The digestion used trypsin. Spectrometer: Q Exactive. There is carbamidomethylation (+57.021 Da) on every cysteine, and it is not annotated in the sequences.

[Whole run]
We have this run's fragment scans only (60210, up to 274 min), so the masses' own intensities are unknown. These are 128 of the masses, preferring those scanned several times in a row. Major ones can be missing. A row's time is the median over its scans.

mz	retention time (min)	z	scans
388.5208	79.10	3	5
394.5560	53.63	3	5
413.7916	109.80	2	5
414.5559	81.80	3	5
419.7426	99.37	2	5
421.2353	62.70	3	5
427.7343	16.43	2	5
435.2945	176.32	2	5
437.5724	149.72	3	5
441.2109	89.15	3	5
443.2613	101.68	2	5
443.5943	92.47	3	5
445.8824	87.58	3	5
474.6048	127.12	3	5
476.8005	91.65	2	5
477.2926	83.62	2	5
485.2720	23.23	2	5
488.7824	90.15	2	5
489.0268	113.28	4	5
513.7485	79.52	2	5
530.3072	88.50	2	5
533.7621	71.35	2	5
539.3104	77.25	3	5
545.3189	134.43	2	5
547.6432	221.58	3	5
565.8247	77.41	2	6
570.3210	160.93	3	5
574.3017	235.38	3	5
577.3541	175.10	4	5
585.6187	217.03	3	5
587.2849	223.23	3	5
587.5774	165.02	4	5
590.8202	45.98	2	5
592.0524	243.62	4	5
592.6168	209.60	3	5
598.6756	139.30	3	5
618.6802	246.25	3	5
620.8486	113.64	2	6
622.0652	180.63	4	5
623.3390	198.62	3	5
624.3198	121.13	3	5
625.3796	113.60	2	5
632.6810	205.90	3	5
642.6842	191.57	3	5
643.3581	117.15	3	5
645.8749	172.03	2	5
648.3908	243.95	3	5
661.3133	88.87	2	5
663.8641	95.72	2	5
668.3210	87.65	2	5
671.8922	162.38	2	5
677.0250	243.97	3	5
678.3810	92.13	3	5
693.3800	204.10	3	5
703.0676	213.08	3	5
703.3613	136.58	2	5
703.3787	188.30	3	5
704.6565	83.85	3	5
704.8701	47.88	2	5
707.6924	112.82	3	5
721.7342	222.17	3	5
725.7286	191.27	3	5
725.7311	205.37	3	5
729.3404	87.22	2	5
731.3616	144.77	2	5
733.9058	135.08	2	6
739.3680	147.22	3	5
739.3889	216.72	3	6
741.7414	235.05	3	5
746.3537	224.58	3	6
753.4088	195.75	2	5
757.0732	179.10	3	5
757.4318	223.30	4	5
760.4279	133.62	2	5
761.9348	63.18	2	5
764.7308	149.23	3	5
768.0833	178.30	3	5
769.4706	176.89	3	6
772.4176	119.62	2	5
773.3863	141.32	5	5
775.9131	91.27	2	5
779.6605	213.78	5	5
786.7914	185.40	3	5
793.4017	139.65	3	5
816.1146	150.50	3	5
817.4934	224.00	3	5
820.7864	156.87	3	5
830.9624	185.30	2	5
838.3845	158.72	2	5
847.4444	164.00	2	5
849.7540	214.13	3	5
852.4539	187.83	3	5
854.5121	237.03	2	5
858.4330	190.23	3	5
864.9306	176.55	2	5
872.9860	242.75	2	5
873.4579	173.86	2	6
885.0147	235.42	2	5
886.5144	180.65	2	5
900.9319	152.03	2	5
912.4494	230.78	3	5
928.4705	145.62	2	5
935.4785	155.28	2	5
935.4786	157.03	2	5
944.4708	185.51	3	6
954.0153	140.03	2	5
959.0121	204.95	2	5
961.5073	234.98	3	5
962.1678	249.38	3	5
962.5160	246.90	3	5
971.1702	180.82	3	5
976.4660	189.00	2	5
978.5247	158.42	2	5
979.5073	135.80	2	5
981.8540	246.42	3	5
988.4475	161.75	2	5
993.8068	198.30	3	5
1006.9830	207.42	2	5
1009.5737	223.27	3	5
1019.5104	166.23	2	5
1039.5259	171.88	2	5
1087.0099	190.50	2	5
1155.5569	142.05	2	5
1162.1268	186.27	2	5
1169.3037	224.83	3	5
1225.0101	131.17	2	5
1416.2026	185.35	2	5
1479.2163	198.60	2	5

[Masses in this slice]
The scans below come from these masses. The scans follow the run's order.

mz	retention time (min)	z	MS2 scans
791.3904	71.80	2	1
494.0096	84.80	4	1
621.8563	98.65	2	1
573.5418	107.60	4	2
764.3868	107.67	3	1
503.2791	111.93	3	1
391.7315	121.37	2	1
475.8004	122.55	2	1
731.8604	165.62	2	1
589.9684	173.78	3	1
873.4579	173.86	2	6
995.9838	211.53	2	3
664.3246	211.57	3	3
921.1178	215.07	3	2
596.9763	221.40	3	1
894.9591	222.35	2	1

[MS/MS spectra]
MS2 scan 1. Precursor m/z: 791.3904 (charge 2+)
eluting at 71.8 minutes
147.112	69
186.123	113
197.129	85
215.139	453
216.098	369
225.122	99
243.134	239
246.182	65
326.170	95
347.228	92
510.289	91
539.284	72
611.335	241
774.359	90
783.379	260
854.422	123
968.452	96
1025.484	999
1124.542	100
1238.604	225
Leading candidate: ELTNVGNAGDTYTVK
Chance of being right: 99%
Runners-up: none found
Assigned peaks: 147.11 is y1 | 215.14 is a2 | 216.10 is int TN | 225.12 is b2-H2O | 243.13 is b2 | 246.18 is y2 | 326.17 is b3-H2O | 347.23 is y3 | 510.29 is y4 | 539.28 is b5-H2O | 611.34 is y5 | 783.38 is y7 | 854.42 is y8 | 968.45 is y9 | 1025.48 is y10 | 1124.54 is y11 | 1238.60 is y12

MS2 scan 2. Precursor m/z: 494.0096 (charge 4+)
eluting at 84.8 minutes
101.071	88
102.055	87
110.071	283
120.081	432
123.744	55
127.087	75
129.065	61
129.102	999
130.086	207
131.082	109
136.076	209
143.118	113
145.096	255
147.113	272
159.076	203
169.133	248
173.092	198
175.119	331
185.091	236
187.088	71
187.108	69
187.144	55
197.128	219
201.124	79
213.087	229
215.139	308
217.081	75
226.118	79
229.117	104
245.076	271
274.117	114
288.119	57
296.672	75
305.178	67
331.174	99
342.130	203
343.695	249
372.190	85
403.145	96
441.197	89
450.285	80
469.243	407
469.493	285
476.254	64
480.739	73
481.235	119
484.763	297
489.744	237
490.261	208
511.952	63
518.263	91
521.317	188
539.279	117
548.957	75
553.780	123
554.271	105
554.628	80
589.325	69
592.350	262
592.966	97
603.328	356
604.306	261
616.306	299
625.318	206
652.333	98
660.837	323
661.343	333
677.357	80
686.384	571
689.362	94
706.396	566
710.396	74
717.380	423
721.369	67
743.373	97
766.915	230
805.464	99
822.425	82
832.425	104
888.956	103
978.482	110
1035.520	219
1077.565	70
Leading candidate: VPDEVIDKVQEETSK[Methyl]SR
Chance of being right: 65%
Runners-up: VPDEVIDKVQE[Methyl]ETSKSR (confidence 15%); something else (confidence 20%)
Assigned peaks under the best match: 101.07 is Imm-Q | 102.06 is Imm-E | 169.13 is a2 | 175.12 is y1 | 197.13 is b2 | 296.67 is y5++ | 342.13 is int PDE | 441.20 is b4 | 469.24 is y16++++ | 469.49 is y16++++ iso1 | 480.74 is y8-H2O++ | 481.24 is y8-NH3++ | 489.74 is y8++ | 539.28 is y9++ | 554.63 is y14+++ | 592.97 is y15+++ | 603.33 is y10++ | 625.32 is y16+++ | 652.33 is y11-NH3++ | 660.84 is y11++ | 661.34 is y11++ iso1 | 717.38 is y12++ | 766.92 is y13++ | 822.43 is y14-H2O++ | 888.96 is y15++ | 978.48 is y8

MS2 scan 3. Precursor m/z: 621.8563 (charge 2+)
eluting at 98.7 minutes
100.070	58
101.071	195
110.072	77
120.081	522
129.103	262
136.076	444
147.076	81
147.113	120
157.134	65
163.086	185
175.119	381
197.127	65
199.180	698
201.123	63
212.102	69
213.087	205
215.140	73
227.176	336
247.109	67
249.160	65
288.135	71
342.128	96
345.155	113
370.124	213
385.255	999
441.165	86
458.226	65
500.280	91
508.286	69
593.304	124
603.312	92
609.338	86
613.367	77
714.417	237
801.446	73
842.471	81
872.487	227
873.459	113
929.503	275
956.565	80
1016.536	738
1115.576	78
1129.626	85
Leading candidate: ILSSQTIDPLR
Chance of being right: 99%
Runners-up: none found
Assigned peaks: 101.07 is Imm-Q | 175.12 is y1 | 197.13 is int TI-H2O | 199.18 is a2 | 201.12 is int LS | 213.09 is int DP | 215.14 is int TI | 227.18 is b2 | 385.26 is y3 | 458.23 is int QTID | 500.28 is y4 | 613.37 is y5 | 714.42 is y6 | 842.47 is y7 | 929.50 is y8 | 1016.54 is y9 | 1129.63 is y10

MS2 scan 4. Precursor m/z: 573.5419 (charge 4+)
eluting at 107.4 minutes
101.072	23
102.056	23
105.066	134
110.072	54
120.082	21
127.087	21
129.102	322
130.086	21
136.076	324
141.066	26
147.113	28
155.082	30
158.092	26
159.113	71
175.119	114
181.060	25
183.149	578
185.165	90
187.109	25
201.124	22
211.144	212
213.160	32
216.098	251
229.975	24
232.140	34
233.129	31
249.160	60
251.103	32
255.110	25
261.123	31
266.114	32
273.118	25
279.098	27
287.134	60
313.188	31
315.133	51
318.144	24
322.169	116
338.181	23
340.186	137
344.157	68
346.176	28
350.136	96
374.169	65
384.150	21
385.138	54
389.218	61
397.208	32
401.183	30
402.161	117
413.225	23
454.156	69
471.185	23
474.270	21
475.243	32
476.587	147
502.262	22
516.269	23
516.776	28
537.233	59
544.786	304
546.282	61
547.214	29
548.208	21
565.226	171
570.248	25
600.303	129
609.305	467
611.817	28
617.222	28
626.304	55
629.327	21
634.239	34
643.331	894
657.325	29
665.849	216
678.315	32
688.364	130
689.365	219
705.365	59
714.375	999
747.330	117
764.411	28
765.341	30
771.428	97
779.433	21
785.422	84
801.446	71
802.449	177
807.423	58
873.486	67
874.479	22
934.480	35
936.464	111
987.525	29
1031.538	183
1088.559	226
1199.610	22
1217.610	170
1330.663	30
Leading candidate: SQADYISVPIEGPYKPAHYR
Chance of being right: 99%
Runners-up: none found
Assigned peaks: 101.07 is Imm-Q | 102.06 is Imm-E | 110.07 is Imm-H | 127.09 is int GP-CO | 136.08 is Imm-Y | 155.08 is int GP | 158.09 is y1-NH3 | 159.11 is int SV-CO | 175.12 is y1 | 183.15 is int PI-CO | 187.11 is int SV | 201.12 is int IS | 211.14 is int PI | 216.10 is b2 | 233.13 is int PY-CO | 251.10 is int DY-CO | 261.12 is int PY | 279.10 is int DY | 287.13 is b3 | 315.13 is int QAD | 318.14 is int GPY | 322.17 is y5++ | 338.18 is y2 | 340.19 is int PIE | 350.14 is int ADY | 374.17 is a4 | 384.15 is b4-H2O | 385.14 is b4-NH3 | 389.22 is int PYK | 397.21 is int PIEG | 402.16 is b4 | 475.24 is y3 | 476.59 is y12+++ | 516.27 is y8++ | 537.23 is a5 | 544.79 is y9++ | 546.28 is y4 | 547.21 is b5-H2O | 548.21 is b5-NH3 | 565.23 is b5 | 600.30 is y10-H2O++ | 609.31 is y10++ | 626.30 is y5-NH3 | 643.33 is y5 | 657.33 is y11-NH3++ | 665.85 is y11++ | 678.32 is b6 | 705.37 is y12-H2O++ | 714.38 is y12++ | 747.33 is b7-H2O | 765.34 is b7 | 771.43 is y6 | 807.42 is y14++ | 934.48 is y7 | 1031.54 is y8 | 1088.56 is y9 | 1199.61 is y10-H2O | 1217.61 is y10

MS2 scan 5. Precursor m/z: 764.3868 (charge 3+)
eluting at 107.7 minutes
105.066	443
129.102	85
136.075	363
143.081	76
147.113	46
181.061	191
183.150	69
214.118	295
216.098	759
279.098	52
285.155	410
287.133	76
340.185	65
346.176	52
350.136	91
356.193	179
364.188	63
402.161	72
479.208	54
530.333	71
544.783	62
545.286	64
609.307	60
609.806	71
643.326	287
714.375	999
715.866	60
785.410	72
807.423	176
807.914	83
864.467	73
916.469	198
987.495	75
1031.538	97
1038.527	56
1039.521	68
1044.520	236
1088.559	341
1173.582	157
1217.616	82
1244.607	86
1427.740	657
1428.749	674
Same neutral mass as scan 4, at another charge and at about the same time. Shared peaks include that scan's y5, y8, y9, y9++, y10, y10++, y12++ and y14++.
Leading candidate: SQADYISVPIEGPYKPAHYR
Chance of being right: 90%
Runners-up: none found
Assigned peaks: 136.08 is Imm-Y | 216.10 is b2 | 279.10 is int DY | 287.13 is b3 | 340.19 is int PIE | 346.18 is int YIS-H2O | 350.14 is int ADY | 364.19 is int YIS | 402.16 is b4 | 544.78 is y9++ | 545.29 is y9++ iso1 | 609.31 is y10++ | 609.81 is y10++ iso1 | 643.33 is y5 | 714.38 is y12++ | 807.42 is y14++ | 1031.54 is y8 | 1038.53 is y18++ | 1088.56 is y9 | 1217.62 is y10 | 1427.74 is y12 | 1428.75 is y12 iso1

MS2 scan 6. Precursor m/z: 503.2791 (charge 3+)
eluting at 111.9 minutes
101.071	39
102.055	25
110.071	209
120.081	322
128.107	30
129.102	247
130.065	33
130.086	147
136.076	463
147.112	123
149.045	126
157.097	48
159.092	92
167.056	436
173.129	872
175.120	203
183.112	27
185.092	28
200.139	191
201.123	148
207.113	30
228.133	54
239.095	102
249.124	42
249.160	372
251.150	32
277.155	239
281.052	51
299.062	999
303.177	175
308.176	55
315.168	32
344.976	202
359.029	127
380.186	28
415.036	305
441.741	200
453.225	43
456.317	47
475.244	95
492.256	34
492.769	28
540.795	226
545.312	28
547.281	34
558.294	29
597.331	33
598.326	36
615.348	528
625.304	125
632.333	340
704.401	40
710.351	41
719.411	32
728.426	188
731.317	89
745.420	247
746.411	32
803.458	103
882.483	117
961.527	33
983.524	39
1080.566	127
Leading candidate: SLNIPTHITIDAGR
Chance of being right: 99%
Runners-up: none found
Assigned peaks: 110.07 is Imm-H | 173.13 is a2 | 175.12 is y1 | 183.11 is b2-H2O | 201.12 is b2 | 303.18 is y3 | 315.17 is b3 | 441.74 is y8++ | 540.80 is y10++ | 597.33 is y11++ | 632.33 is y6 | 745.42 is y7 | 882.48 is y8 | 983.52 is y9 | 1080.57 is y10

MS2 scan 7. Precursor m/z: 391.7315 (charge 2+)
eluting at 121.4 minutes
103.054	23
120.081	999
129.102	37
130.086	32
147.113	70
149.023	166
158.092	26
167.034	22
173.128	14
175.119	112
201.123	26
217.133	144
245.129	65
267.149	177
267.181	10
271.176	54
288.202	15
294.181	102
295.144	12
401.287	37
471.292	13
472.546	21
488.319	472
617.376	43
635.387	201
Leading candidate: none found

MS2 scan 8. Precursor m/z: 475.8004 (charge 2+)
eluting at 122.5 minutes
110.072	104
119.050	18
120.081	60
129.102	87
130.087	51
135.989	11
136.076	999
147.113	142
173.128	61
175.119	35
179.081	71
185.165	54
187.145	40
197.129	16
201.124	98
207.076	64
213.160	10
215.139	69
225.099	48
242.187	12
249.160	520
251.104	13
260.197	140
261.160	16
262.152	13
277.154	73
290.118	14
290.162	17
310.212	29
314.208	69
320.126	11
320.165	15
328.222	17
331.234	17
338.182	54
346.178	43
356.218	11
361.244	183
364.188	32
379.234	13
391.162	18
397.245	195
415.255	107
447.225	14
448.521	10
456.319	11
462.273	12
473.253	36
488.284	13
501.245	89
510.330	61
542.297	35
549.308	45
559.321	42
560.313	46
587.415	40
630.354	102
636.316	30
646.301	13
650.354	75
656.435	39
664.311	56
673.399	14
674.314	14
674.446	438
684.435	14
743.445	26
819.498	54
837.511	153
Leading candidate: LYSLLTIK
Chance of being right: 99%
Runners-up: none found
Assigned peaks: 129.10 is y1-H2O | 130.09 is y1-NH3 | 136.08 is Imm-Y | 147.11 is y1 | 173.13 is int SL-CO | 187.15 is int LT-CO | 197.13 is int LT-H2O | 201.12 is int SL | 215.14 is int LT | 242.19 is y2-H2O | 249.16 is a2 | 251.10 is int YS | 260.20 is y2 | 277.15 is b2 | 310.21 is int LLT-H2O | 314.21 is int SLL | 328.22 is int LLT | 346.18 is b3-H2O | 361.24 is y3 | 364.19 is b3 | 415.26 is int SLLT | 456.32 is y4-H2O | 587.42 is y5 | 656.44 is y6-H2O | 673.40 is b6-H2O | 674.45 is y6 | 819.50 is y7-H2O | 837.51 is y7

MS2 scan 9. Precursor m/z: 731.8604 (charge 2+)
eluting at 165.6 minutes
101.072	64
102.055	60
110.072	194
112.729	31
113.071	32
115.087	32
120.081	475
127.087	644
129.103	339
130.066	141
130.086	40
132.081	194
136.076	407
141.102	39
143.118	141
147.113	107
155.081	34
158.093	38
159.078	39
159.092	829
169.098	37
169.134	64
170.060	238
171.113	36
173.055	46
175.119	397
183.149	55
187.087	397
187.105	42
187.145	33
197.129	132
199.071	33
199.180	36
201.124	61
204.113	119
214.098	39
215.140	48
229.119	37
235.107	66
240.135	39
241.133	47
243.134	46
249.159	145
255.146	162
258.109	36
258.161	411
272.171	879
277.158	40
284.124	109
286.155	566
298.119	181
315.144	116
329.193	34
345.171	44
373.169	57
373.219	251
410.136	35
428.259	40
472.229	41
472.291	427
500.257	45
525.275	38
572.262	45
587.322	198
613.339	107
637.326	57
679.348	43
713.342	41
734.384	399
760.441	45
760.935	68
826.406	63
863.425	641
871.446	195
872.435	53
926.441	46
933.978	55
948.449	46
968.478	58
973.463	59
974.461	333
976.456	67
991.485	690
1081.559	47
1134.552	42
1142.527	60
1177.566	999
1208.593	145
Leading candidate: VWWQEFDVTPR
Chance of being right: 98%
Runners-up: none found
Assigned peaks: 101.07 is Imm-Q | 102.06 is Imm-E | 120.08 is Imm-F | 158.09 is y1-NH3 | 159.09 is Imm-W | 175.12 is y1 | 201.12 is int VT | 255.15 is y2-NH3 | 258.11 is int QE | 258.16 is a2 | 272.17 is y2 | 286.16 is b2 | 315.14 is int WQ | 345.17 is int WW-CO | 373.17 is int WW | 373.22 is y3 | 472.29 is y4 | 734.38 is y6 | 863.43 is y7 | 974.46 is y8-NH3 | 991.49 is y8 | 1177.57 is y9

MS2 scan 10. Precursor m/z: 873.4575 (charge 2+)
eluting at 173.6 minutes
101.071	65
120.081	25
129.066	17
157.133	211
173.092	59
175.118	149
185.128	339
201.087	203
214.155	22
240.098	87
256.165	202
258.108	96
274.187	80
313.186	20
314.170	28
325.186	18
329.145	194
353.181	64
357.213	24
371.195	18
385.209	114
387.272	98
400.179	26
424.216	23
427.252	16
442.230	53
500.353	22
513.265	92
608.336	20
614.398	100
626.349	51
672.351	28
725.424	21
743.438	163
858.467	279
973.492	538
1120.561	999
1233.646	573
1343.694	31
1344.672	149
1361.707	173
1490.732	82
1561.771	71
Leading candidate: ALAEQLFDDENLLVR
Chance of being right: 99%
Runners-up: none found
Assigned peaks: 101.07 is Imm-Q | 120.08 is Imm-F | 157.13 is a2 | 173.09 is int AE-CO | 175.12 is y1 | 185.13 is b2 | 201.09 is int AE | 240.10 is int EQ-H2O | 256.17 is b3 | 258.11 is int EQ | 274.19 is y2 | 314.17 is int LAE | 329.15 is int AEQ | 357.21 is a4 | 385.21 is b4 | 387.27 is y3 | 442.23 is int LAEQ | 500.35 is y4 | 513.27 is b5 | 608.34 is b6-H2O | 614.40 is y5 | 626.35 is b6 | 672.35 is y11-H2O++ | 725.42 is y6-H2O | 743.44 is y6 | 858.47 is y7 | 973.49 is y8 | 1120.56 is y9 | 1233.65 is y10 | 1343.69 is y11-H2O | 1344.67 is y11-NH3 | 1361.71 is y11 | 1490.73 is y12 | 1561.77 is y13

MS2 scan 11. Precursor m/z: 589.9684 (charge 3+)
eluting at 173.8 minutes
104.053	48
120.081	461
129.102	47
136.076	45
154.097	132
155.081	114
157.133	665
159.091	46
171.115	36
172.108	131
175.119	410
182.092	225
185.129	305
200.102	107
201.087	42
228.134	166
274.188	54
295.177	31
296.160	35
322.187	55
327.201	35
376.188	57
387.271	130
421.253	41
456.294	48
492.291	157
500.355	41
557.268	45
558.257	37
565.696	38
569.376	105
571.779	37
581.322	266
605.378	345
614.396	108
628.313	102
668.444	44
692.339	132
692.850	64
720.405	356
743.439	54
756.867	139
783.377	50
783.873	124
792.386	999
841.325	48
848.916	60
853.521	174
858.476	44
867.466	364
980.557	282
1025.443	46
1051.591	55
Compared with scan 10, this peptide measures about 21.98 Da heavier. Recurring here: that scan's b2, y1, y2, y3, y4, y5, y6 and y7.
Leading candidate: ALAEQLFDDENLLVR with a sodium ion in place of a proton (+21.982 Da) (unlocalised)
Chance of being right: 90%
Runners-up: none found
Assigned peaks: 120.08 is Imm-F | 157.13 is a2 | 175.12 is y1 | 185.13 is b2 | 201.09 is int AE | 228.13 is int NL | 274.19 is y2 | 387.27 is y3 | 500.36 is y4 | 571.78 is y9++ | 614.40 is y5 | 628.31 is y10++ | 692.34 is y11++ | 743.44 is y6 | 756.87 is y12++ | 783.38 is y13-H2O++ | 783.87 is y13-NH3++ | 792.39 is y13++ | 848.92 is y14++ | 858.48 is y7 | 1025.44 is b9

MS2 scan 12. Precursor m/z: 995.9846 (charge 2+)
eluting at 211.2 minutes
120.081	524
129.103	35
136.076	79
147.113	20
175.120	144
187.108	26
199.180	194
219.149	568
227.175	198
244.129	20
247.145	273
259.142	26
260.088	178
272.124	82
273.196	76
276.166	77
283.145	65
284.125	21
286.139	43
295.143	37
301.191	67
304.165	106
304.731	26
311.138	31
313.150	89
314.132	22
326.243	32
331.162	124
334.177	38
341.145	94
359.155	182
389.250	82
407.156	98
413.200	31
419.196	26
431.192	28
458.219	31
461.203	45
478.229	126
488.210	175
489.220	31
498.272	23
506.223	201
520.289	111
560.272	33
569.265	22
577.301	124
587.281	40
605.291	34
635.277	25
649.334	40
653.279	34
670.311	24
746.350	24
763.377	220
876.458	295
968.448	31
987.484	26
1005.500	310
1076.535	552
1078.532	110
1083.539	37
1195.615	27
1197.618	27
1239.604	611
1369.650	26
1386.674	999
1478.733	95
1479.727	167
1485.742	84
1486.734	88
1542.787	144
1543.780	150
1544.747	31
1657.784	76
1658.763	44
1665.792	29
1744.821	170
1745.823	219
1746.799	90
Leading candidate: FVSDGVFYAELNEMLTR
Chance of being right: 99%
Runners-up: none found
Assigned peaks: 120.08 is Imm-F | 136.08 is Imm-Y | 175.12 is y1 | 187.11 is int VS | 219.15 is a2 | 247.15 is b2 | 259.14 is y2-NH3 | 260.09 is int SDG | 272.12 is int DGV | 276.17 is y2 | 283.15 is int FY-CO | 304.17 is int GVF | 311.14 is int FY | 334.18 is b3 | 359.16 is int VSDG | 389.25 is y3 | 419.20 is int DGVF | 431.19 is b4-H2O | 478.23 is a5 | 488.21 is b5-H2O | 506.22 is b5 | 520.29 is y4 | 577.30 is a6 | 587.28 is b6-H2O | 605.29 is b6 | 649.33 is y5 | 746.35 is y6-NH3 | 763.38 is y6 | 876.46 is y7 | 968.45 is b9-H2O | 987.48 is parent-NH3++ | 1005.50 is y8 | 1076.54 is y9 | 1239.60 is y10 | 1369.65 is y11-NH3 | 1386.67 is y11 | 1485.74 is y12 | 1486.73 is y12 iso1 | 1542.79 is y13 | 1543.78 is y13 iso1 | 1657.78 is y14 | 1744.82 is y15 | 1745.82 is y15 iso1

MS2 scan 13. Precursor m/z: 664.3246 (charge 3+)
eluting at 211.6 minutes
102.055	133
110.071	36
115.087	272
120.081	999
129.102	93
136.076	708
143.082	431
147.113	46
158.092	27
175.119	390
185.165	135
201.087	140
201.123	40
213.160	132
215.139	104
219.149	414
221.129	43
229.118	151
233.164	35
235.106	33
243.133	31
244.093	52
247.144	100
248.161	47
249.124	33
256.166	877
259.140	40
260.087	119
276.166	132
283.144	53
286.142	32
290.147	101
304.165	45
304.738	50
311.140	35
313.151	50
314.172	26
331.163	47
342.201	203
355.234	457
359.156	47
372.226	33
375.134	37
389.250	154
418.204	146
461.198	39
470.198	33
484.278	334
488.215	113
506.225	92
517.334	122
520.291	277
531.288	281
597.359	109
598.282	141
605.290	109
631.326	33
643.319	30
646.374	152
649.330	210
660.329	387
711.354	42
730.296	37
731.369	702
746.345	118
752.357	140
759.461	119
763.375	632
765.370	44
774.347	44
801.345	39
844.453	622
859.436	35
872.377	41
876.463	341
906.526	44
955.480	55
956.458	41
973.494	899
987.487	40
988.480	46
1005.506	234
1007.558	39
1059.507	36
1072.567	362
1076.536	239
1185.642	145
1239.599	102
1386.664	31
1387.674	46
Same neutral mass as scan 12, at another charge and at about the same time. The peaks in common include that scan's y4, y5, y6, y7, y8, y9, y10 and y11.
Leading candidate: FVSDGVFYAELNEMLTR
Chance of being right: 99%
Runners-up: none found
Assigned peaks: 102.06 is Imm-E | 120.08 is Imm-F | 136.08 is Imm-Y | 158.09 is y1-NH3 | 175.12 is y1 | 219.15 is a2 | 247.14 is b2 | 259.14 is y2-NH3 | 260.09 is int SDG | 276.17 is y2 | 304.17 is int GVF | 314.17 is int AEL | 359.16 is int VSDG | 372.23 is y3-NH3 | 375.13 is int NEM | 389.25 is y3 | 488.22 is b5-H2O | 506.23 is b5 | 520.29 is y4 | 605.29 is b6 | 631.33 is y5-H2O | 649.33 is y5 | 746.35 is y6-NH3 | 752.36 is b7 | 763.38 is y6 | 859.44 is y7-NH3 | 876.46 is y7 | 987.49 is y8-H2O | 988.48 is y8-NH3 | 1005.51 is y8 | 1059.51 is y9-NH3 | 1076.54 is y9 | 1239.60 is y10 | 1386.66 is y11 | 1387.67 is y11 iso1

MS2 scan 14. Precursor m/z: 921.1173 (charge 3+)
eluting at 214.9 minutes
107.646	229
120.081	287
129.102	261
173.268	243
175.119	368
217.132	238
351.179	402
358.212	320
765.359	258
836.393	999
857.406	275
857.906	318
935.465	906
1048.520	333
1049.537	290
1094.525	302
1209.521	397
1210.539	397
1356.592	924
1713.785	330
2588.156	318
Leading candidate: [Carbamyl]-LGHVEDAAVLPFLFDEQYNTFHR
Chance of being right: 35%
Runners-up: something else (confidence 65%)
Assigned peaks: 120.08 is Imm-F | 129.10 is a1 | 175.12 is y1 | 351.18 is b3 | 358.21 is int LPF | 765.36 is b7 | 836.39 is b8 | 857.41 is y13++ | 857.91 is y13++ iso1 | 935.47 is b9 | 1209.52 is y9 | 1356.59 is y10 | 1713.79 is y13

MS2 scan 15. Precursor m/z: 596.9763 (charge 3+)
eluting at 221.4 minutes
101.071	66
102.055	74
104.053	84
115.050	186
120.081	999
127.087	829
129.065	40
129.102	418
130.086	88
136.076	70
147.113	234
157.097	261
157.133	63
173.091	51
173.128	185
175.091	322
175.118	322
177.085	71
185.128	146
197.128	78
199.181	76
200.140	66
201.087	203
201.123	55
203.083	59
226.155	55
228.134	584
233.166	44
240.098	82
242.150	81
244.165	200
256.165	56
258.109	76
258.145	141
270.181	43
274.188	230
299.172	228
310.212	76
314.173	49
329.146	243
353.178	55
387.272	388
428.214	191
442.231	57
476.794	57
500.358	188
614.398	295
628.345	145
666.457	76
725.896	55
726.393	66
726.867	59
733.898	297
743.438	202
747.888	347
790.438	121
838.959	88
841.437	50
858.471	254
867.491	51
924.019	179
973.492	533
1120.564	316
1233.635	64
Relative to scan 10, this peptide measures about 43.01 Da heavier. Recurring here: that scan's y3, y4, y5, y6, y7, y8, y9 and y10. Moved by the same mass: scan 10's b2 to 228.13, b3 to 299.17, b4 to 428.21.
Leading candidate: [Carbamyl]-ALAEQLFDDENLLVR
Chance of being right: 85%
Runners-up: something else (confidence 15%)
Assigned peaks: 101.07 is Imm-Q | 102.06 is Imm-E | 115.05 is b1 | 120.08 is Imm-F | 157.13 is int LA-CO | 173.09 is int AE-CO | 175.12 is y1 | 185.13 is int LA | 200.14 is a2 | 201.09 is int AE | 228.13 is b2 | 240.10 is int EQ-H2O | 242.15 is int QL | 258.11 is int EQ | 274.19 is y2 | 299.17 is b3 | 314.17 is int LAE | 329.15 is int AEQ | 387.27 is y3 | 428.21 is b4 | 442.23 is int LAEQ | 500.36 is y4 | 614.40 is y5 | 743.44 is y6 | 841.44 is y7-NH3 | 858.47 is y7 | 973.49 is y8 | 1120.56 is y9 | 1233.64 is y10

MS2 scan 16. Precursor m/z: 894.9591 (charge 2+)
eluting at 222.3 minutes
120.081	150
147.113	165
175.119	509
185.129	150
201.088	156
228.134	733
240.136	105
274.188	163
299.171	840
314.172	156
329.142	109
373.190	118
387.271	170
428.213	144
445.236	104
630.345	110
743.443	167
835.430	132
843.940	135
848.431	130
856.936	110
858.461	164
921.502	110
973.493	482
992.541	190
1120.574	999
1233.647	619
Same neutral mass as scan 15, at another charge. The peaks in common include that scan's b4, y1, y2, y3, y6, y7, y8 and y10.
Leading candidate: [Carbamyl]-ALAEQLFDDENLLVR
Chance of being right: 80%
Runners-up: something else (confidence 20%)
Assigned peaks: 120.08 is Imm-F | 175.12 is y1 | 185.13 is int LA | 201.09 is int AE | 228.13 is b2 | 274.19 is y2 | 299.17 is b3 | 314.17 is int LAE | 387.27 is y3 | 428.21 is b4 | 743.44 is y6 | 858.46 is y7 | 973.49 is y8 | 1233.65 is y10

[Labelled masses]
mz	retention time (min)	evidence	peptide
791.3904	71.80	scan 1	ELTNVGNAGDTYTVK
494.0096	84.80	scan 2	VPDEVIDKVQEETSK[Methyl]SR (uncertain)
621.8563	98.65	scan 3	ILSSQTIDPLR
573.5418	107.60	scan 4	SQADYISVPIEGPYKPAHYR
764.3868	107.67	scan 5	SQADYISVPIEGPYKPAHYR
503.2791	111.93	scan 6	SLNIPTHITIDAGR
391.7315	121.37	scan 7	not assigned
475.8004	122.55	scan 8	LYSLLTIK
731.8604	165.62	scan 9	VWWQEFDVTPR
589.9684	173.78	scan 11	ALAEQLFDDENLLVR plus a sodium ion in place of a proton (+21.982 Da), site not determined
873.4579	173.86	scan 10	ALAEQLFDDENLLVR
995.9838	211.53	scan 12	FVSDGVFYAELNEMLTR
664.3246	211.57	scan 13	FVSDGVFYAELNEMLTR
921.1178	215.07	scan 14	[Carbamyl]-LGHVEDAAVLPFLFDEQYNTFHR (only a guess)
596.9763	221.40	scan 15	[Carbamyl]-ALAEQLFDDENLLVR
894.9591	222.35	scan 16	[Carbamyl]-ALAEQLFDDENLLVR (uncertain)